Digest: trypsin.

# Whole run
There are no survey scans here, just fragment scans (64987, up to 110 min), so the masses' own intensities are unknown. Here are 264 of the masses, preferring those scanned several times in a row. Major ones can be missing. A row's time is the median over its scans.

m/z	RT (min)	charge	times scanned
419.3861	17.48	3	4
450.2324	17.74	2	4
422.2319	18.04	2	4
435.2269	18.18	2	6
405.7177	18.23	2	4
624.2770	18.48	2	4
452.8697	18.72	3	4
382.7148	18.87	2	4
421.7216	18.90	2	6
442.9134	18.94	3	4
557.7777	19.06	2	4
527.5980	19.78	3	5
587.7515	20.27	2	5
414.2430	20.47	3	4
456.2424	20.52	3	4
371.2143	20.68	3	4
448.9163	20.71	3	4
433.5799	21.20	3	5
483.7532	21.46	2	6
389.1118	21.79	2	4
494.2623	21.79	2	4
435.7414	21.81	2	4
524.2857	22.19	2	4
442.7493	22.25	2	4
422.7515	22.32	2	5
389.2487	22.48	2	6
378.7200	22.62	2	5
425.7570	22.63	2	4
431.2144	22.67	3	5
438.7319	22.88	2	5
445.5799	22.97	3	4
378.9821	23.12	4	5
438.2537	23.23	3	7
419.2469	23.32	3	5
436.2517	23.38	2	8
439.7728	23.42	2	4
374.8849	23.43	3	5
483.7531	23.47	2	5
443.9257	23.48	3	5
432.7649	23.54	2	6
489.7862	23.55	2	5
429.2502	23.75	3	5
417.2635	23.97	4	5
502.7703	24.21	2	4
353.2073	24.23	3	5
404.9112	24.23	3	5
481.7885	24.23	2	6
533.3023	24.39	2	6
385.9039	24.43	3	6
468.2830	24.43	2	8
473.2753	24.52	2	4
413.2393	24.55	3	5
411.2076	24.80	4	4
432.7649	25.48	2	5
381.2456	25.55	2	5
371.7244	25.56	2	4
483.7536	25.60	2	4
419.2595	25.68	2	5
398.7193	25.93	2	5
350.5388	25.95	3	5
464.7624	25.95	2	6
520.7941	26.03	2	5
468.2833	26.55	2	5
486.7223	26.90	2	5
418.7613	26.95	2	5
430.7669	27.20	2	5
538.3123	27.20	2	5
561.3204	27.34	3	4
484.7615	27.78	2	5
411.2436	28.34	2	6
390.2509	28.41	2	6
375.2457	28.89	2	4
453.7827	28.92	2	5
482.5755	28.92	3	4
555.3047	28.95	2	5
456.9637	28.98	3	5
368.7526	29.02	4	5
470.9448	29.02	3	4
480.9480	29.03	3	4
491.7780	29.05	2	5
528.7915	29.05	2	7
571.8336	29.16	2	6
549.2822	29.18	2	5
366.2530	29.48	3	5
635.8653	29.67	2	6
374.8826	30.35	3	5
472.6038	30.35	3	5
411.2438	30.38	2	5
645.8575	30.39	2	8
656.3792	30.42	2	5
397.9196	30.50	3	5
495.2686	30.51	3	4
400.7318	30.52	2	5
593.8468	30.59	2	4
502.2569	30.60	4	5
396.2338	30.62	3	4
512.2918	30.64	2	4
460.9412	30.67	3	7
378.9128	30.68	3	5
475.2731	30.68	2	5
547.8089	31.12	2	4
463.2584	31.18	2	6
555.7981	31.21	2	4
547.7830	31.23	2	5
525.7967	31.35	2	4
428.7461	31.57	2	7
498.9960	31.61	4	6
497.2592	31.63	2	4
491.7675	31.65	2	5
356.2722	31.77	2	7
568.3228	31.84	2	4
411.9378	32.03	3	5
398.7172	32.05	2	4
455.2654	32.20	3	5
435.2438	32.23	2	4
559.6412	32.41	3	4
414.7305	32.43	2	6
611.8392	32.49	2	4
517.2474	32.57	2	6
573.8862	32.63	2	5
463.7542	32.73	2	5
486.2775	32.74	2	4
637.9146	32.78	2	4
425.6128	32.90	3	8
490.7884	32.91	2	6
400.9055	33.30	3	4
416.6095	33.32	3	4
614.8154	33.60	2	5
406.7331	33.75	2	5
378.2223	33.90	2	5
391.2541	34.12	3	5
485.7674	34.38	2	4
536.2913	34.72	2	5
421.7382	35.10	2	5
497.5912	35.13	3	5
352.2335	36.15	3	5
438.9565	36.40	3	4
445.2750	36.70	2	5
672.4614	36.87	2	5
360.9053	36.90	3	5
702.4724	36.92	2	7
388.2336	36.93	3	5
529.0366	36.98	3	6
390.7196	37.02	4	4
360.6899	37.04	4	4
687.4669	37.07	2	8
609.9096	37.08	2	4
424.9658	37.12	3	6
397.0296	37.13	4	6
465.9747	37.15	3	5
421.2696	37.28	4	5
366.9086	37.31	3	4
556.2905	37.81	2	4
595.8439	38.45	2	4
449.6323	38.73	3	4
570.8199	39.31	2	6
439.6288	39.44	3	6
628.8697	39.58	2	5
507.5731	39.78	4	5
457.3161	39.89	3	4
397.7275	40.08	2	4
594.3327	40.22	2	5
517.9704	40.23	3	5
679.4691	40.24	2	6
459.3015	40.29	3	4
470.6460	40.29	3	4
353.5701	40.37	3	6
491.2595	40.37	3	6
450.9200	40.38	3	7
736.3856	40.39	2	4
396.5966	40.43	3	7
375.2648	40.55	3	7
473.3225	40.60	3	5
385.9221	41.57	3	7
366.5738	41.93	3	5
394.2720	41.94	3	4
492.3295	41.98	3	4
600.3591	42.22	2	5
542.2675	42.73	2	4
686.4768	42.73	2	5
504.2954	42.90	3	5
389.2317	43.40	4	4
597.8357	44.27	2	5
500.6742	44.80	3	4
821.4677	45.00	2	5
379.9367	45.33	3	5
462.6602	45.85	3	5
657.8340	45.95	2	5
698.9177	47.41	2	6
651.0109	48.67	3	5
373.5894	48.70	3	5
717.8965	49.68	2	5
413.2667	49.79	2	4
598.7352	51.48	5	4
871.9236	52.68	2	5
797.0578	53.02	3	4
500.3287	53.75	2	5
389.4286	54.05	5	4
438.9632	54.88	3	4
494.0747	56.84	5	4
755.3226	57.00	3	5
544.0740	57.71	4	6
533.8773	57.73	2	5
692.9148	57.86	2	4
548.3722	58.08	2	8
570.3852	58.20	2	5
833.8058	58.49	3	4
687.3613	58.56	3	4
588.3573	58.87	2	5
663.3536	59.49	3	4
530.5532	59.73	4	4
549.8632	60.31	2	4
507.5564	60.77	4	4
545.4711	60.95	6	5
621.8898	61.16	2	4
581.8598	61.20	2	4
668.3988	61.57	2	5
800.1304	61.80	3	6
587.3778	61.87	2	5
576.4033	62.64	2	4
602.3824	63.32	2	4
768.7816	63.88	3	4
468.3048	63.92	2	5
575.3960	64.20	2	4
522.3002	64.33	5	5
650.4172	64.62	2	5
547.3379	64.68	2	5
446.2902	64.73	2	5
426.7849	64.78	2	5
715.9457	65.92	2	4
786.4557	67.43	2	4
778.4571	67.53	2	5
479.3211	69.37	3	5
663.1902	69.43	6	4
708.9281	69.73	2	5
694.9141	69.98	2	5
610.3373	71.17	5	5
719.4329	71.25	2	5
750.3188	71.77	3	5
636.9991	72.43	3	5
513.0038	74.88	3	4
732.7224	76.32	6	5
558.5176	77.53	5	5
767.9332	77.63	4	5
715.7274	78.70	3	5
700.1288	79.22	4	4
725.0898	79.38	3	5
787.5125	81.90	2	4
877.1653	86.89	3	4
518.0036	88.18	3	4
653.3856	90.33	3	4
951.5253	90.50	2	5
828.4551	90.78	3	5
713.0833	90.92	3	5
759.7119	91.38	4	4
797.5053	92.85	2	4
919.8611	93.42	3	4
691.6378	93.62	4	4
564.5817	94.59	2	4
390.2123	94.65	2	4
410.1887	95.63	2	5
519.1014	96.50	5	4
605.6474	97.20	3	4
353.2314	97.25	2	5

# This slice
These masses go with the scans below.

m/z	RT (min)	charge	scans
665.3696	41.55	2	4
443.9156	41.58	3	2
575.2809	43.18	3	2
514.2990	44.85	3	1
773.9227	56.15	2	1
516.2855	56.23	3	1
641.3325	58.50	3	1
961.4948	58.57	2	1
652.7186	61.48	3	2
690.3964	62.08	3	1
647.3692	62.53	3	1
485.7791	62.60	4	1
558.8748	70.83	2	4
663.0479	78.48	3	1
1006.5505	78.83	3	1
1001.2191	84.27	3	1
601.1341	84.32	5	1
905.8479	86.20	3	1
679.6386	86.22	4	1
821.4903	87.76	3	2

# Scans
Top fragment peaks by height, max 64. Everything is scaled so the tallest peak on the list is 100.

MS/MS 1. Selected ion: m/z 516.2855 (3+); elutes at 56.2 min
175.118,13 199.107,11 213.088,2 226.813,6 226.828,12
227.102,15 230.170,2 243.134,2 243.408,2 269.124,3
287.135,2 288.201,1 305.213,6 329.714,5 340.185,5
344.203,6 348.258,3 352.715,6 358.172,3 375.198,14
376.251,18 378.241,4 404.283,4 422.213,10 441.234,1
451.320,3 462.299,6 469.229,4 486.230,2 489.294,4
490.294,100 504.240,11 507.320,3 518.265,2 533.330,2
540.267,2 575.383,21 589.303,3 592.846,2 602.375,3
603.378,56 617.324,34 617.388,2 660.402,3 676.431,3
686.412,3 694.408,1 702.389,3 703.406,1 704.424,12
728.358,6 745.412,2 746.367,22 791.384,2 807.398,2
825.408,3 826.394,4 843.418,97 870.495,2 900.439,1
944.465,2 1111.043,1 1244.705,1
Annotation: 175.118 [y1], 375.198 [y3], 504.240 [y4], 617.324 [y5], 746.367 [y6], 843.418 [y7], 422.213 [y7++], 944.465 [y8], 376.251 [b1], 490.294 [b2], 603.378 [b3], 704.424 [b4], 287.135 [y2-NH3], 358.172 [y3-NH3], 486.230 [y4-H2O], 728.358 [y6-H2O], 825.408 [y7-H2O], 826.394 [y7-NH3], 686.412 [b4-H2O], 348.258 [a1], 462.299 [a2], 575.383 [a3], 676.431 [a4], 199.107 [internal-TP], 227.102 [internal-PE], 243.134 [internal-EL], 340.185 [internal-PEL], 441.234 [internal-LTPE], 469.229 [internal-PELE], 540.267 [internal-PELEA], 305.213 [whole tag]
Best match: [TMTpro]-ANLTPELEAER
Probability correct: 0.99

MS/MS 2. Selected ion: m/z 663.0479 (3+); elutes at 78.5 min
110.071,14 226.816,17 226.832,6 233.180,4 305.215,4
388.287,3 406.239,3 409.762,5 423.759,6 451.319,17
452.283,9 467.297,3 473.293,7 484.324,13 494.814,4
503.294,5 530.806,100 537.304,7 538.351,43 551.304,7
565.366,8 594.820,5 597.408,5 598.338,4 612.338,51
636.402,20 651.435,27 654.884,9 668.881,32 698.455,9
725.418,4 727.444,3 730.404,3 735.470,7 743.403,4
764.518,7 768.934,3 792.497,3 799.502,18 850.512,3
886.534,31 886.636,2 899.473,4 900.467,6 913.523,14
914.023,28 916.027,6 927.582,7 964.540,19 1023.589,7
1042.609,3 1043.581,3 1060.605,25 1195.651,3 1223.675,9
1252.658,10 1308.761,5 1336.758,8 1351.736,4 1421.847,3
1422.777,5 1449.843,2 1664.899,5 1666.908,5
Annotation: 484.324 [y4], 597.408 [y5], 698.455 [y6], 799.502 [y7], 886.534 [y8], 1023.589 [y9], 1195.651 [y11], 1252.658 [y12], 1351.736 [y13], 1422.777 [y14], 452.283 [b1], 565.366 [b2], 636.402 [b3], 735.470 [b4], 792.497 [b5], 964.540 [b7], 551.304 [b8++], 594.820 [b9++], 467.297 [y4-NH3], 503.294 [y9-H2O++], 743.403 [b12-H2O++], 110.071 [imm. H], 305.215 [whole tag]
Best match: [TMTpro]-FLAVGGDHSTTLPVLR
Probability correct: 0.99
Looks chimeric with: [TMTpro]-RAQSVVDYLISK[TMTpro], charge 3, m/z 663.07; its peaks: 451.319 [y1], 538.351 [y2], 651.435 [y3], 764.518 [y4], 927.582 [y5], 1042.609 [y6], 1060.605 [b7], 1223.675 [b8], 1336.758 [b9], 1449.843 [b10]

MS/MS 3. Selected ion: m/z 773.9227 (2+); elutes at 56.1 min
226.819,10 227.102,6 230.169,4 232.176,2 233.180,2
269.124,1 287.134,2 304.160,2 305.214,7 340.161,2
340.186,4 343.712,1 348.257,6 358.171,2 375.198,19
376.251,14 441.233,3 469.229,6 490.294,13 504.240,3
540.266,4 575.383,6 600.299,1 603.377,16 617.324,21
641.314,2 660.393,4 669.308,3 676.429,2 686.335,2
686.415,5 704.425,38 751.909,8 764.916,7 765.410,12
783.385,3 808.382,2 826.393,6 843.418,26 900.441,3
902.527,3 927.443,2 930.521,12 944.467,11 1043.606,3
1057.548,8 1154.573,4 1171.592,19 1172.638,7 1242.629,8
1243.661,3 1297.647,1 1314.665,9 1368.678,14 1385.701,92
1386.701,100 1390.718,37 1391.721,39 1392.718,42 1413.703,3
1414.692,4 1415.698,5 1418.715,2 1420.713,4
The same neutral mass as scan 1, at another charge and at about the same time. Shared peaks include scan 1's b2, b3, b4, y3, y4, y5, y7 and y8.
Annotation: 304.160 [y2], 375.198 [y3], 504.240 [y4], 617.324 [y5], 843.418 [y7], 944.467 [y8], 1057.548 [y9], 1171.592 [y10], 376.251 [b1], 490.294 [b2], 603.377 [b3], 704.425 [b4], 930.521 [b6], 1043.606 [b7], 1172.638 [b8], 287.134 [y2-NH3], 358.171 [y3-NH3], 600.299 [y5-NH3], 826.393 [y7-NH3], 927.443 [y8-NH3], 1154.573 [y10-NH3], 686.415 [b4-H2O], 348.257 [a1], 575.383 [a3], 676.429 [a4], 902.527 [a6], 764.916 [p-H2O++], 765.410 [p-NH3++], 340.186 [internal-PEL], 441.233 [internal-LTPE], 469.229 [internal-PELE], 540.266 [internal-PELEA], 669.308 [internal-PELEAE], 305.214 [whole tag]
Best match: [TMTpro]-ANLTPELEAER
Probability correct: 0.99

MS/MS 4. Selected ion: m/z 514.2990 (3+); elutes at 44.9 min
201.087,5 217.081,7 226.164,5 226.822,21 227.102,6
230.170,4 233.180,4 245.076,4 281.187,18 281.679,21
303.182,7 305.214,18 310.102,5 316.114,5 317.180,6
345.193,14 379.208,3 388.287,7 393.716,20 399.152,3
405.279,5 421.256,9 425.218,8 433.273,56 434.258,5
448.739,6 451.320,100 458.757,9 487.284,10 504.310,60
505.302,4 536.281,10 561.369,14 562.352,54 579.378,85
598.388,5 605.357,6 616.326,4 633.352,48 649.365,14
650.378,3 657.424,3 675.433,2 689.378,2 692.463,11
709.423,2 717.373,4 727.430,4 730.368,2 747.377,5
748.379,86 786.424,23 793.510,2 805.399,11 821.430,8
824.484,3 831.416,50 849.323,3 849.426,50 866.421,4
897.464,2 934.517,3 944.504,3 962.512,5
Annotation: 451.320 [y1], 226.164 [y1++], 579.378 [y2], 692.463 [y3], 793.510 [y4], 433.273 [b1], 504.310 [b2], 633.352 [b3], 748.379 [b4], 849.426 [b5], 962.512 [b6], 561.369 [y2-H2O], 562.352 [y2-NH3], 281.679 [y2-NH3++], 675.433 [y3-NH3], 487.284 [b2-NH3], 616.326 [b3-NH3], 730.368 [b4-H2O], 831.416 [b5-H2O], 944.504 [b6-H2O], 405.279 [a1], 605.357 [a3], 821.430 [a5], 934.517 [a6], 201.087 [internal-AE], 217.081 [internal-DT], 245.076 [internal-ED], 316.114 [internal-AED], 305.214 [whole tag]
Best match: [TMTpro]-QAEDTLQK[TMTpro]
Probability correct: 0.99

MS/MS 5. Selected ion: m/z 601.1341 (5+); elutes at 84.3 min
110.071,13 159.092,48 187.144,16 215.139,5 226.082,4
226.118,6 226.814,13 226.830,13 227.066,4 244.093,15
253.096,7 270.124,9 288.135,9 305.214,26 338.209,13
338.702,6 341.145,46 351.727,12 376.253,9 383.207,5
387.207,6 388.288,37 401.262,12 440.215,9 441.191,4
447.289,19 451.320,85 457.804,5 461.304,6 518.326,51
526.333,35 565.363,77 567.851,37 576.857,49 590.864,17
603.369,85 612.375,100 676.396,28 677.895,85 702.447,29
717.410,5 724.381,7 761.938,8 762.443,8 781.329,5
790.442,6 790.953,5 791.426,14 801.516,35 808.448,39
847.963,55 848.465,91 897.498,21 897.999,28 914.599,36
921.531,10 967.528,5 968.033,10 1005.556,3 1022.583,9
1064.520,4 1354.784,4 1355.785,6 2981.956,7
Annotation: 451.320 [y1], 565.363 [y2], 808.448 [y4], 921.531 [y5], 1022.583 [y6], 376.253 [b1], 447.289 [b2], 518.326 [b3], 702.447 [b5], 801.516 [b6], 914.599 [b7], 526.333 [b8++], 576.857 [b9++], 612.375 [b10++], 1354.784 [b11], 677.895 [b11++], 761.938 [b13++], 847.963 [b15++], 897.498 [b16++], 676.396 [y3-NH3], 338.702 [y3-NH3++], 790.442 [y4-H2O], 791.426 [y4-NH3], 1005.556 [y6-NH3], 567.851 [b9-H2O++], 603.369 [b10-H2O++], 717.410 [b12-H2O++], 187.144 [internal-TI-CO], 215.139 [internal-TI], 226.118 [internal-PAG], 244.093 [internal-DQ], 270.124 [internal-WT-H2O], 288.135 [internal-WT], 341.145 [internal-PAGD], 440.215 [internal-PAGDV], 441.191 [internal-HTAM], 110.071 [imm. H], 159.092 [imm. W], 305.214 [whole tag], 762.443 [b13++ iso1], 848.465 [b15++ iso1], 897.999 [b16++ iso1], 1355.785 [b11 iso1]
Best match: [TMTpro]-AAAIAVIHTAMPAGDVWTIDQNK[TMTpro]
Probability correct: 0.99

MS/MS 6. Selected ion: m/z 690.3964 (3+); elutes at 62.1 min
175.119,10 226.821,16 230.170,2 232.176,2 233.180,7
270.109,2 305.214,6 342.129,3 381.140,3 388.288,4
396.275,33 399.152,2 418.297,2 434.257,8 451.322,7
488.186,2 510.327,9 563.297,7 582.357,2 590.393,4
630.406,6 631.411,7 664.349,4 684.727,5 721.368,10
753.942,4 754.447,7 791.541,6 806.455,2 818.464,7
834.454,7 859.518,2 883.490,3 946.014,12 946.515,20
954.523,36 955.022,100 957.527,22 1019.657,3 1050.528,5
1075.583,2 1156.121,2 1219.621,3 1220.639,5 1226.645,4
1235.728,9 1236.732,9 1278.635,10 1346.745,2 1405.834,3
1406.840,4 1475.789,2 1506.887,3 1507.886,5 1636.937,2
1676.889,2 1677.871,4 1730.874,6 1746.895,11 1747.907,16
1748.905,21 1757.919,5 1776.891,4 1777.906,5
Annotation: 175.119 [y1], 791.541 [y4], 396.275 [y4++], 1019.657 [y6], 510.327 [y6++], 1235.728 [y8], 1405.834 [y10], 1506.887 [y11], 753.942 [y11++], 818.464 [y12++], 434.257 [b1], 563.297 [b2], 664.349 [b3], 721.368 [b4], 834.454 [b5], 1050.528 [b7], 1278.635 [b9], 590.393 [y2-NH3], 806.455 [a5], 684.727 [p-NH3+++], 305.214 [whole tag], 754.447 [y11++ iso1], 1236.732 [y8 iso1], 1406.840 [y10 iso1], 1507.886 [y11 iso1]
Best match: [TMTpro]-EETGISELDIAK[TMTpro]R
Probability correct: 0.99

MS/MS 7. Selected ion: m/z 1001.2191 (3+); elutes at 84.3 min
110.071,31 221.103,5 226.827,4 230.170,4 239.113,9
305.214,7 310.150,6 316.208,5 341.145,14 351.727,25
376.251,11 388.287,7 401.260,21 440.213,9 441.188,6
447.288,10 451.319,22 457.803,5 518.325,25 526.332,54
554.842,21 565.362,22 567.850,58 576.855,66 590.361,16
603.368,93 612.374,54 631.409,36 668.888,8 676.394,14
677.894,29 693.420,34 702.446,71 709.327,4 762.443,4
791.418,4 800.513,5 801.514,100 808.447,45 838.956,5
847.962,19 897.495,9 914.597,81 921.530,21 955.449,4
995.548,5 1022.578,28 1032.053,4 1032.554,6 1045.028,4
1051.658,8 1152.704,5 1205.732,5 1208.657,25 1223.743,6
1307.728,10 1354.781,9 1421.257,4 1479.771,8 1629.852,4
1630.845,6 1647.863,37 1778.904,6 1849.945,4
The same neutral mass as scan 5, at another charge and at about the same time. Shared peaks include that scan's b11++, b15++, b16++, y1, y2, y4, y5 and y6.
Annotation: 451.319 [y1], 565.362 [y2], 693.420 [y3], 808.447 [y4], 921.530 [y5], 1022.578 [y6], 1208.657 [y7], 1307.728 [y8], 1479.771 [y10], 1647.863 [y12], 1778.904 [y13], 1849.945 [y14], 376.251 [b1], 447.288 [b2], 518.325 [b3], 631.409 [b4], 702.446 [b5], 801.514 [b6], 914.597 [b7], 1051.658 [b8], 526.332 [b8++], 1152.704 [b9], 576.855 [b9++], 1223.743 [b10], 612.374 [b10++], 1354.781 [b11], 677.894 [b11++], 847.962 [b15++], 897.495 [b16++], 676.394 [y3-NH3], 791.418 [y4-NH3], 1629.852 [y12-H2O], 1630.845 [y12-NH3], 567.850 [b9-H2O++], 1205.732 [b10-H2O], 603.368 [b10-H2O++], 668.888 [b11-H2O++], 838.956 [b15-H2O++], 1032.053 [b18-H2O++], 995.548 [p-NH3+++], 221.103 [internal-HT-H2O], 239.113 [internal-HT], 310.150 [internal-HTA], 341.145 [internal-PAGD], 440.213 [internal-PAGDV], 441.188 [internal-HTAM], 110.071 [imm. H], 305.214 [whole tag], 1032.554 [b18-H2O++ iso1]
Best match: [TMTpro]-AAAIAVIHTAMPAGDVWTIDQNK[TMTpro]
Probability correct: 0.99

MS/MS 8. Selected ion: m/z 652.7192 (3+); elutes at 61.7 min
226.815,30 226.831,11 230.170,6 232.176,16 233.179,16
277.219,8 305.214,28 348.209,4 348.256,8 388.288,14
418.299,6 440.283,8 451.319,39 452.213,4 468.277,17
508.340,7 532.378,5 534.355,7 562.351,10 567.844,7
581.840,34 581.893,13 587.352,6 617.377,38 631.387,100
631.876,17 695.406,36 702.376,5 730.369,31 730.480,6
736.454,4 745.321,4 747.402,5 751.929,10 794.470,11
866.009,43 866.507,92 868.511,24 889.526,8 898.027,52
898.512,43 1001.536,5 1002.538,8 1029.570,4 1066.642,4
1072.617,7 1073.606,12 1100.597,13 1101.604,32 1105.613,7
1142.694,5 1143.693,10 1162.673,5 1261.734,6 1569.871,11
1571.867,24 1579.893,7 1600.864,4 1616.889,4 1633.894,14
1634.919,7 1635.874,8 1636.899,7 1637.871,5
Annotation: 451.319 [y1], 695.406 [y3], 348.209 [y3++], 794.470 [y4], 468.277 [b1], 730.369 [b3], 1162.673 [b4], 581.840 [b4++], 1261.734 [b5], 534.355 [y2-CH4SO], 730.480 [y4-CH4SO], 440.283 [a1], 587.352 [a2], 702.376 [a3], 631.387 [p-CH4SO+++], 305.214 [whole tag]
Best match: [TMTpro]-YFDK[TMTpro]VPM[Oxidation]K[TMTpro]
Probability correct: 0.99

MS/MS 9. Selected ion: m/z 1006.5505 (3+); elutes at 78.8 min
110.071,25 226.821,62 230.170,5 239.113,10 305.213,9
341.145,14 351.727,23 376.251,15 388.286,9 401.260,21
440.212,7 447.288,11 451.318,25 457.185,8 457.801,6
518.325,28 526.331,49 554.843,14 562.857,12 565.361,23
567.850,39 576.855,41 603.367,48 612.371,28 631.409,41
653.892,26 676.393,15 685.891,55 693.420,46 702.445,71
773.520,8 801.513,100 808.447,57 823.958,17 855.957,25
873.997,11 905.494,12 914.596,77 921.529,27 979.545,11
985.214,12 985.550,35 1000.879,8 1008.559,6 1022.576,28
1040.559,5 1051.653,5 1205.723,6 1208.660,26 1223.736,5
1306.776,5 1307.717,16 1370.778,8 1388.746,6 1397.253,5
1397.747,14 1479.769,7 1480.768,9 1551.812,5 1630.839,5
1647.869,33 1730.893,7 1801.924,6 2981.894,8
Compared with scan 7, this peptide measures about 15.99 Da heavier. Shared peaks include scan 7's y3, y4, y5, y6, y7, y8, y10 and y12. Shifted by that mass, divided by the ion's charge: scan 7's b11 to 1370.778, b11++ to 685.891, b15++ to 855.957, b16++ to 905.494.
Annotation: 451.318 [y1], 565.361 [y2], 693.420 [y3], 808.447 [y4], 921.529 [y5], 1022.576 [y6], 1208.660 [y7], 1307.717 [y8], 1479.769 [y10], 1647.869 [y12], 376.251 [b1], 447.288 [b2], 518.325 [b3], 631.409 [b4], 702.445 [b5], 801.513 [b6], 914.596 [b7], 1051.653 [b8], 526.331 [b8++], 576.855 [b9++], 1223.736 [b10], 612.371 [b10++], 1370.778 [b11], 685.891 [b11++], 855.957 [b15++], 905.494 [b16++], 676.393 [y3-NH3], 1630.839 [y12-NH3], 1730.893 [y13-CH4SO], 1801.924 [y14-CH4SO], 567.850 [b9-H2O++], 1205.723 [b10-H2O], 603.367 [b10-H2O++], 1306.776 [b11-CH4SO], 773.520 [a6], 985.214 [p-CH4SO+++], 1000.879 [p-NH3+++], 239.113 [internal-HT], 341.145 [internal-PAGD], 440.212 [internal-PAGDV], 457.185 [internal-HTAM[Oxidation]], 110.071 [imm. H], 305.213 [whole tag], 985.550 [p-CH4SO+++ iso1], 1480.768 [y10 iso1]
Best match: [TMTpro]-AAAIAVIHTAM[Oxidation]PAGDVWTIDQNK[TMTpro]
Probability correct: 0.99

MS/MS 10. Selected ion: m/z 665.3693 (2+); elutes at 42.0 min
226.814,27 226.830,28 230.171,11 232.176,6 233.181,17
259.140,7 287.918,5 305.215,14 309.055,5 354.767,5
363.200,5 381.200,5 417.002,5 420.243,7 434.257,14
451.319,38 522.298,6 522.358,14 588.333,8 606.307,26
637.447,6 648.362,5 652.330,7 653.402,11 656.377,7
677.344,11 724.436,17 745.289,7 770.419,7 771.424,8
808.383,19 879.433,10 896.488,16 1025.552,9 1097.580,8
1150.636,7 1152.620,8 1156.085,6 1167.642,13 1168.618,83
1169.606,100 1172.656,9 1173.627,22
Annotation: 451.319 [y1], 522.358 [y2], 653.402 [y3], 724.436 [y4], 896.488 [y6], 434.257 [b1], 606.307 [b3], 677.344 [b4], 808.383 [b5], 879.433 [b6], 305.215 [whole tag]
Best match: [TMTpro]-EGDAMAK[TMTpro]
Probability correct: 0.99

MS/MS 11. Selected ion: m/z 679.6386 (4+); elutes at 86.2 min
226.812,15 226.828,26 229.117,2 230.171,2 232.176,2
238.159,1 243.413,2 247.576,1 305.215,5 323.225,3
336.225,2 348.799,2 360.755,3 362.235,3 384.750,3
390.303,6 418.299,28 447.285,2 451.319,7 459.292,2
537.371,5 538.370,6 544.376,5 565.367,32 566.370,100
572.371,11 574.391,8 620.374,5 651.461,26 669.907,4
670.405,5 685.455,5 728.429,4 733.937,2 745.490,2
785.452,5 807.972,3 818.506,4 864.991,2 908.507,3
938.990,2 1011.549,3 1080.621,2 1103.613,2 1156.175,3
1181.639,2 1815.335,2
Annotation: 451.319 [y1], 360.755 [y3++], 620.374 [y8++], 669.907 [y9++], 733.937 [y10++], 362.235 [b1], 459.292 [b2], 572.371 [b3], 685.455 [b4], 818.506 [y4-NH3], 544.376 [a3], 305.215 [whole tag], 670.405 [y9++ iso1]
Best match: [TMTpro]-GPILTDSGGFQVFSLGDIRK[TMTpro]
Probability correct: 0.90

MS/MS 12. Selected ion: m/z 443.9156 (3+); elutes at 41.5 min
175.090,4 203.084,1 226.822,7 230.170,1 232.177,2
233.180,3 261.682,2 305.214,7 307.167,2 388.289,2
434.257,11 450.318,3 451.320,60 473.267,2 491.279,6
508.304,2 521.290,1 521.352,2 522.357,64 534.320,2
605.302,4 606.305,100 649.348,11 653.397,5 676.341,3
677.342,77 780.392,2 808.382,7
The same neutral mass as scan 10, at another charge. Recurring here: that scan's b1, b3, b4, b5, y1, y2 and y3.
Annotation: 451.320 [y1], 522.357 [y2], 261.682 [y2++], 653.397 [y3], 434.257 [b1], 491.279 [b2], 606.305 [b3], 677.342 [b4], 808.382 [b5], 473.267 [b2-H2O], 649.348 [a4], 780.392 [a5], 175.090 [internal-AM-CO], 203.084 [internal-AM], 305.214 [whole tag]
Best match: [TMTpro]-EGDAMAK[TMTpro]
Probability correct: 0.99

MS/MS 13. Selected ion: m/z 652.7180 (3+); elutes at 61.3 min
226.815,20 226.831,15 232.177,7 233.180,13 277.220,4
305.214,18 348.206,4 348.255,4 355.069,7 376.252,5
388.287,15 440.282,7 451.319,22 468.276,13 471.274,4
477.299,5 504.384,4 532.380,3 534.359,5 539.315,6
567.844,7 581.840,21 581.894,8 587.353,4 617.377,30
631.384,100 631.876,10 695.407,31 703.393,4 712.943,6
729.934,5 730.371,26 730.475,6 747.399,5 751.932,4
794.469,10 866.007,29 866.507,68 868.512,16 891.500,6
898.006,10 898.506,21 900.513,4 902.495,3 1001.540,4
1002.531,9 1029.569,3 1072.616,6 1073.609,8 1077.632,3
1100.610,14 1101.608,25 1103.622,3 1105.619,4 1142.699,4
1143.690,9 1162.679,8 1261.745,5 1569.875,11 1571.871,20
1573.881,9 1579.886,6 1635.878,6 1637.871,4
The same precursor as scan 8 and at about the same time. Recurring here: that scan's b3, b4, b4++, b5, y1, y3, y3++ and y4.
Annotation: 451.319 [y1], 695.407 [y3], 348.206 [y3++], 794.469 [y4], 468.276 [b1], 730.371 [b3], 1162.679 [b4], 581.840 [b4++], 1261.745 [b5], 631.384 [b5++], 534.359 [y2-CH4SO], 730.475 [y4-CH4SO], 440.282 [a1], 587.353 [a2], 305.214 [whole tag]
Best match: [TMTpro]-YFDK[TMTpro]VPM[Oxidation]K[TMTpro]
Probability correct: 0.95

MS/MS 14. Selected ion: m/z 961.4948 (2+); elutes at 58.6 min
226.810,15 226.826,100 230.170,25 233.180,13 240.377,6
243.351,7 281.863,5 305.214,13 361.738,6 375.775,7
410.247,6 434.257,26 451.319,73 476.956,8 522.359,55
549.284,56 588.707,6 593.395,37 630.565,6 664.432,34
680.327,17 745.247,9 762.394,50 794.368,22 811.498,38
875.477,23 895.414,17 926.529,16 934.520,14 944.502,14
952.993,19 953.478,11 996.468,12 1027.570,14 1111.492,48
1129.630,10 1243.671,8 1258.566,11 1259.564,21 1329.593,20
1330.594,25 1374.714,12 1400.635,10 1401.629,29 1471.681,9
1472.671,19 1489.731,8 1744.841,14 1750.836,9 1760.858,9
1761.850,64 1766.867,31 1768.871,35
Annotation: 451.319 [y1], 522.359 [y2], 593.395 [y3], 664.432 [y4], 811.498 [y5], 926.529 [y6], 1027.570 [y7], 434.257 [b1], 549.284 [b2], 680.327 [b3], 794.368 [b4], 895.414 [b5], 996.468 [b6], 1111.492 [b7], 1258.566 [b8], 1329.593 [b9], 1400.635 [b10], 1471.681 [b11], 952.993 [p-NH3++], 305.214 [whole tag], 1330.594 [b9 iso1]
Best match: [TMTpro]-EDMNTTDFAAAK[TMTpro]
Probability correct: 0.99

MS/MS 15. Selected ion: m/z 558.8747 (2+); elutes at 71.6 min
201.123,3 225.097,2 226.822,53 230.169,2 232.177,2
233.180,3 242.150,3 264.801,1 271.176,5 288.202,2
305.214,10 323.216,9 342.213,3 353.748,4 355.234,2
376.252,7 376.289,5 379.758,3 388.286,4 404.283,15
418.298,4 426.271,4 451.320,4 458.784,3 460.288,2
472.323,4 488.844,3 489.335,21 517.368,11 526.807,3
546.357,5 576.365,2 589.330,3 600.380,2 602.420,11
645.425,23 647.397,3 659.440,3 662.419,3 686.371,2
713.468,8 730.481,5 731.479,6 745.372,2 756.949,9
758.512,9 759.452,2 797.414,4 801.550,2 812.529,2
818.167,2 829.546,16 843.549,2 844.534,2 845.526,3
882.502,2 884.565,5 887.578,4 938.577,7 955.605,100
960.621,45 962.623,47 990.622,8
Annotation: 288.202 [y2], 472.323 [y4], 600.380 [y5], 713.468 [y6], 404.283 [b1], 517.368 [b2], 645.425 [b3], 758.512 [b4], 829.546 [b5], 271.176 [y2-NH3], 342.213 [y3-NH3], 376.289 [a1], 801.550 [a5], 305.214 [whole tag]
Best match: [TMTpro]-VIQLAIR
Probability correct: 0.95

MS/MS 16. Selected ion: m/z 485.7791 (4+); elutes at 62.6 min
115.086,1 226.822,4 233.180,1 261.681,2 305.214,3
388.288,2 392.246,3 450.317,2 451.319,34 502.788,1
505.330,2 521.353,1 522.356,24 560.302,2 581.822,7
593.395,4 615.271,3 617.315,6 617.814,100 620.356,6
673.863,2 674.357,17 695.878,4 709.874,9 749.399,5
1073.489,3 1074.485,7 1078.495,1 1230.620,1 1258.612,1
Annotation: 451.319 [y1], 522.356 [y2], 261.681 [y2++], 593.395 [y3], 392.246 [b1], 505.330 [b2], 620.356 [b3], 749.399 [b4], 502.788 [b6++], 560.302 [b7++], 617.814 [b8++], 674.357 [b9++], 709.874 [b10++], 305.214 [whole tag]
Best match: [TMTpro]-SLDEVRDDIAAK[TMTpro]
Probability correct: 0.99

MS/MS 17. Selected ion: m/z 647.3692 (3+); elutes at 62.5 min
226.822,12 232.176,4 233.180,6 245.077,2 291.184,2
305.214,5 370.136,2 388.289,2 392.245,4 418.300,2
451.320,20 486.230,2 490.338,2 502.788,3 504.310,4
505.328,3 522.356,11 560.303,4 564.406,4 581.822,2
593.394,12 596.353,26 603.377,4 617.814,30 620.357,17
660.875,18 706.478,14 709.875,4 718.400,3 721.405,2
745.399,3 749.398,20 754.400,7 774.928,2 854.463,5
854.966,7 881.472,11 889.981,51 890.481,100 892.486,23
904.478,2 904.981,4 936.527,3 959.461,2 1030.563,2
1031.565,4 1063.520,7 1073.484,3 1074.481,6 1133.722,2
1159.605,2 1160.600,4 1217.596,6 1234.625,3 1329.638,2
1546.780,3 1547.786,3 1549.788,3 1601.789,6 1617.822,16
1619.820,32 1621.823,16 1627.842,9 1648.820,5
Same neutral mass as scan 16, in a different charge state and at about the same time. The peaks in common include that scan's b4, b6++, b7++, b8++, b10++, y1, y2 and y3.
Annotation: 451.320 [y1], 522.356 [y2], 593.394 [y3], 706.478 [y4], 936.527 [y6], 596.353 [y8++], 660.875 [y9++], 774.928 [y11++], 392.245 [b1], 505.328 [b2], 620.357 [b3], 749.398 [b4], 502.788 [b6++], 560.303 [b7++], 1234.625 [b8], 617.814 [b8++], 709.875 [b10++], 745.399 [b11++], 1217.596 [b8-NH3], 721.405 [a4], 486.230 [internal-VRDD], 305.214 [whole tag]
Best match: [TMTpro]-SLDEVRDDIAAK[TMTpro]
Probability correct: 0.99

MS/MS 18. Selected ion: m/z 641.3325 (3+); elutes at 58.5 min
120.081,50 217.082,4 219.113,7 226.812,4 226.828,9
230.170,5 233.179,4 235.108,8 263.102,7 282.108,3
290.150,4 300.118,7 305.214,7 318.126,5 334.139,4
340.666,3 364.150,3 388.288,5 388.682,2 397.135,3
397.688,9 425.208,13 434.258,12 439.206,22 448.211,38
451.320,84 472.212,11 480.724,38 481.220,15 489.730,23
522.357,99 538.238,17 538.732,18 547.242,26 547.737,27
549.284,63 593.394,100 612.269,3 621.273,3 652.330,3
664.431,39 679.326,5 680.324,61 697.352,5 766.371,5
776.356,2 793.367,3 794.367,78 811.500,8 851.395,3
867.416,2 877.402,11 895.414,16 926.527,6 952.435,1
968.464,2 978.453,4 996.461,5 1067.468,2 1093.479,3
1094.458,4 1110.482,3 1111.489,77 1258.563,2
Same neutral mass as scan 14, at another charge and at about the same time. Shared peaks include scan 14's b7, b8, y1, y2, y3, y4, y5 and y6.
Annotation: 451.320 [y1], 522.357 [y2], 593.394 [y3], 664.431 [y4], 811.500 [y5], 926.527 [y6], 434.258 [b1], 549.284 [b2], 680.324 [b3], 794.367 [b4], 895.414 [b5], 996.461 [b6], 1111.489 [b7], 1258.563 [b8], 776.356 [b4-H2O], 877.402 [b5-H2O], 978.453 [b6-H2O], 1093.479 [b7-H2O], 1094.458 [b7-NH3], 652.330 [a3], 766.371 [a4], 867.416 [a5], 968.464 [a6], 217.082 [internal-TD], 219.113 [internal-FA], 235.108 [internal-DF-CO], 263.102 [internal-DF], 290.150 [internal-FAA], 334.139 [internal-DFA], 364.150 [internal-TDF], 120.081 [imm. F], 305.214 [whole tag]
Best match: [TMTpro]-EDMNTTDFAAAK[TMTpro]
Probability correct: 0.99

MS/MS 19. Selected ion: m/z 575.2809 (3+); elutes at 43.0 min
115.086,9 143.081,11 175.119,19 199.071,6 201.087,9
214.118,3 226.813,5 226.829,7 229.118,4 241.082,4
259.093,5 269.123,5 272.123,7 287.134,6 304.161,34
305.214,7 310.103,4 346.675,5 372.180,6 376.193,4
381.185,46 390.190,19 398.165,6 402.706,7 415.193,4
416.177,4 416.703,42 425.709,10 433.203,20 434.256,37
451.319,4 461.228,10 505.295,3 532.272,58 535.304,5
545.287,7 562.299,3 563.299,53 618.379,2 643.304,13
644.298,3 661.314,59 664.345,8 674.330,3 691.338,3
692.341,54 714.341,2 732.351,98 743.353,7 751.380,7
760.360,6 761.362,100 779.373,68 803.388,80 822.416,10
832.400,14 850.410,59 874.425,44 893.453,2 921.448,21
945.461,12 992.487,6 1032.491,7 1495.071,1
Annotation: 175.119 [y1], 304.161 [y2], 433.203 [y3], 532.272 [y4], 661.314 [y5], 732.351 [y6], 803.388 [y7], 874.425 [y8], 945.461 [y9], 1032.491 [y10], 434.256 [b1], 563.299 [b2], 692.341 [b3], 779.373 [b4], 850.410 [b5], 921.448 [b6], 992.487 [b7], 287.134 [y2-NH3], 415.193 [y3-H2O], 416.177 [y3-NH3], 643.304 [y5-H2O], 714.341 [y6-H2O], 545.287 [b2-H2O], 674.330 [b3-H2O], 761.362 [b4-H2O], 832.400 [b5-H2O], 535.304 [a2], 664.345 [a3], 751.380 [a4], 822.416 [a5], 893.453 [a6], 115.086 [internal-AA-CO], 143.081 [internal-AA], 201.087 [internal-AE], 214.118 [internal-AAA], 229.118 [internal-EV], 241.082 [internal-EE-H2O], 259.093 [internal-EE], 272.123 [internal-AAE], 305.214 [whole tag]
Best match: [TMTpro]-EEESAAAAEVEER
Probability correct: 0.99

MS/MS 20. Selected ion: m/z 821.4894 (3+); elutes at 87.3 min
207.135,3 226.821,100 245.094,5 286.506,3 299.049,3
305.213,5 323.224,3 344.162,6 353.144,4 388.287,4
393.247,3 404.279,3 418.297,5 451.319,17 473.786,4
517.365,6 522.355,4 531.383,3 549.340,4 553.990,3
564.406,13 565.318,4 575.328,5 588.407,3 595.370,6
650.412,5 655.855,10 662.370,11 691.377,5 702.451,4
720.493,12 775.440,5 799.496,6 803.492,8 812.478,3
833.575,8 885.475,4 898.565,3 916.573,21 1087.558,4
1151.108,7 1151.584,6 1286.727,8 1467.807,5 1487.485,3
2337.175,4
Annotation: 451.319 [y1], 564.406 [y2], 720.493 [y4], 833.575 [y5], 418.297 [b1], 588.407 [b3], 702.451 [b4], 803.492 [b5], 916.573 [b6], 1286.727 [b10], 898.565 [b6-H2O], 344.162 [internal-PM[Oxidation]V], 305.213 [whole tag]
Best match: [TMTpro]-LGLNTLPGSEPM[Oxidation]VLGVLK[TMTpro]
Probability correct: 0.98

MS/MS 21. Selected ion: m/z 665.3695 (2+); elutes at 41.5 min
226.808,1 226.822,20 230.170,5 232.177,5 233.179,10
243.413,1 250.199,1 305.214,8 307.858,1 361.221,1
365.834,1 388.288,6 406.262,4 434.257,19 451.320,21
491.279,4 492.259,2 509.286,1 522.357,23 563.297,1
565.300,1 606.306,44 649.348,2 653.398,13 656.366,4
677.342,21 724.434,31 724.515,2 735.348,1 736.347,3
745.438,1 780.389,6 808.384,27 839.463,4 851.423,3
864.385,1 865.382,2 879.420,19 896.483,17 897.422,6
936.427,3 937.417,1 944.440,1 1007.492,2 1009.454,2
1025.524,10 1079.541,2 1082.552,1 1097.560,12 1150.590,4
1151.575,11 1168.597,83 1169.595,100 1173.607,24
The same precursor as scan 10. The peaks in common include that scan's b4, b5, b6, y1, y2, y3, y4 and y6.
Annotation: 451.320 [y1], 522.357 [y2], 653.398 [y3], 724.434 [y4], 839.463 [y5], 896.483 [y6], 434.257 [b1], 491.279 [b2], 606.306 [b3], 677.342 [b4], 808.384 [b5], 879.420 [b6], 406.262 [a1], 649.348 [a4], 780.389 [a5], 851.423 [a6], 656.366 [p-H2O++], 305.214 [whole tag]
Best match: [TMTpro]-EGDAMAK[TMTpro]
Probability correct: 0.99

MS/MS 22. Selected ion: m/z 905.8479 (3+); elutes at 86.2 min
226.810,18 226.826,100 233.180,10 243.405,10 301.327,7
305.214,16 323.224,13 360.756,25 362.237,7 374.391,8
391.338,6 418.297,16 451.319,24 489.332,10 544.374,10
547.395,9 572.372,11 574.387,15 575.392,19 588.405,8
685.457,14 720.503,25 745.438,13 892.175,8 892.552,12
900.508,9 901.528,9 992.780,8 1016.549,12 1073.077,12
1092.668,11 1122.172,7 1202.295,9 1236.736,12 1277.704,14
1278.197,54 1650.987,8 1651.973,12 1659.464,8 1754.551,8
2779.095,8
The same neutral mass as scan 11, at another charge and at about the same time. The peaks in common include that scan's b1, b3, b4, y1 and y3++.
Annotation: 451.319 [y1], 720.503 [y3], 360.756 [y3++], 892.552 [y5], 1092.668 [y7], 362.237 [b1], 572.372 [b3], 685.457 [b4], 901.528 [b6], 544.374 [a3], 305.214 [whole tag]
Best match: [TMTpro]-GPILTDSGGFQVFSLGDIRK[TMTpro]
Probability correct: 0.90

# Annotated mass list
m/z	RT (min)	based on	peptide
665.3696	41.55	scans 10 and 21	[TMTpro]-EGDAMAK[TMTpro]
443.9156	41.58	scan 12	[TMTpro]-EGDAMAK[TMTpro]
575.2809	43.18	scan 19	[TMTpro]-EEESAAAAEVEER
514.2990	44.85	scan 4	[TMTpro]-QAEDTLQK[TMTpro]
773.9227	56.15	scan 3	[TMTpro]-ANLTPELEAER
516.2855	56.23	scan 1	[TMTpro]-ANLTPELEAER
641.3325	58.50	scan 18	[TMTpro]-EDMNTTDFAAAK[TMTpro]
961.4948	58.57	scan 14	[TMTpro]-EDMNTTDFAAAK[TMTpro]
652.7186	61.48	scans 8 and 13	[TMTpro]-YFDK[TMTpro]VPM[Oxidation]K[TMTpro]
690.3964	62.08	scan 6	[TMTpro]-EETGISELDIAK[TMTpro]R
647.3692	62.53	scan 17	[TMTpro]-SLDEVRDDIAAK[TMTpro]
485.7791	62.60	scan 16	[TMTpro]-SLDEVRDDIAAK[TMTpro]
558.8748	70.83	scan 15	[TMTpro]-VIQLAIR
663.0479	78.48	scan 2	[TMTpro]-FLAVGGDHSTTLPVLR
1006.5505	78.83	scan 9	[TMTpro]-AAAIAVIHTAM[Oxidation]PAGDVWTIDQNK[TMTpro]
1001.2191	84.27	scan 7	[TMTpro]-AAAIAVIHTAMPAGDVWTIDQNK[TMTpro]
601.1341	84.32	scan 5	[TMTpro]-AAAIAVIHTAMPAGDVWTIDQNK[TMTpro]
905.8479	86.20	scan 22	[TMTpro]-GPILTDSGGFQVFSLGDIRK[TMTpro]
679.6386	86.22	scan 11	[TMTpro]-GPILTDSGGFQVFSLGDIRK[TMTpro]
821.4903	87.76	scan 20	[TMTpro]-LGLNTLPGSEPM[Oxidation]VLGVLK[TMTpro]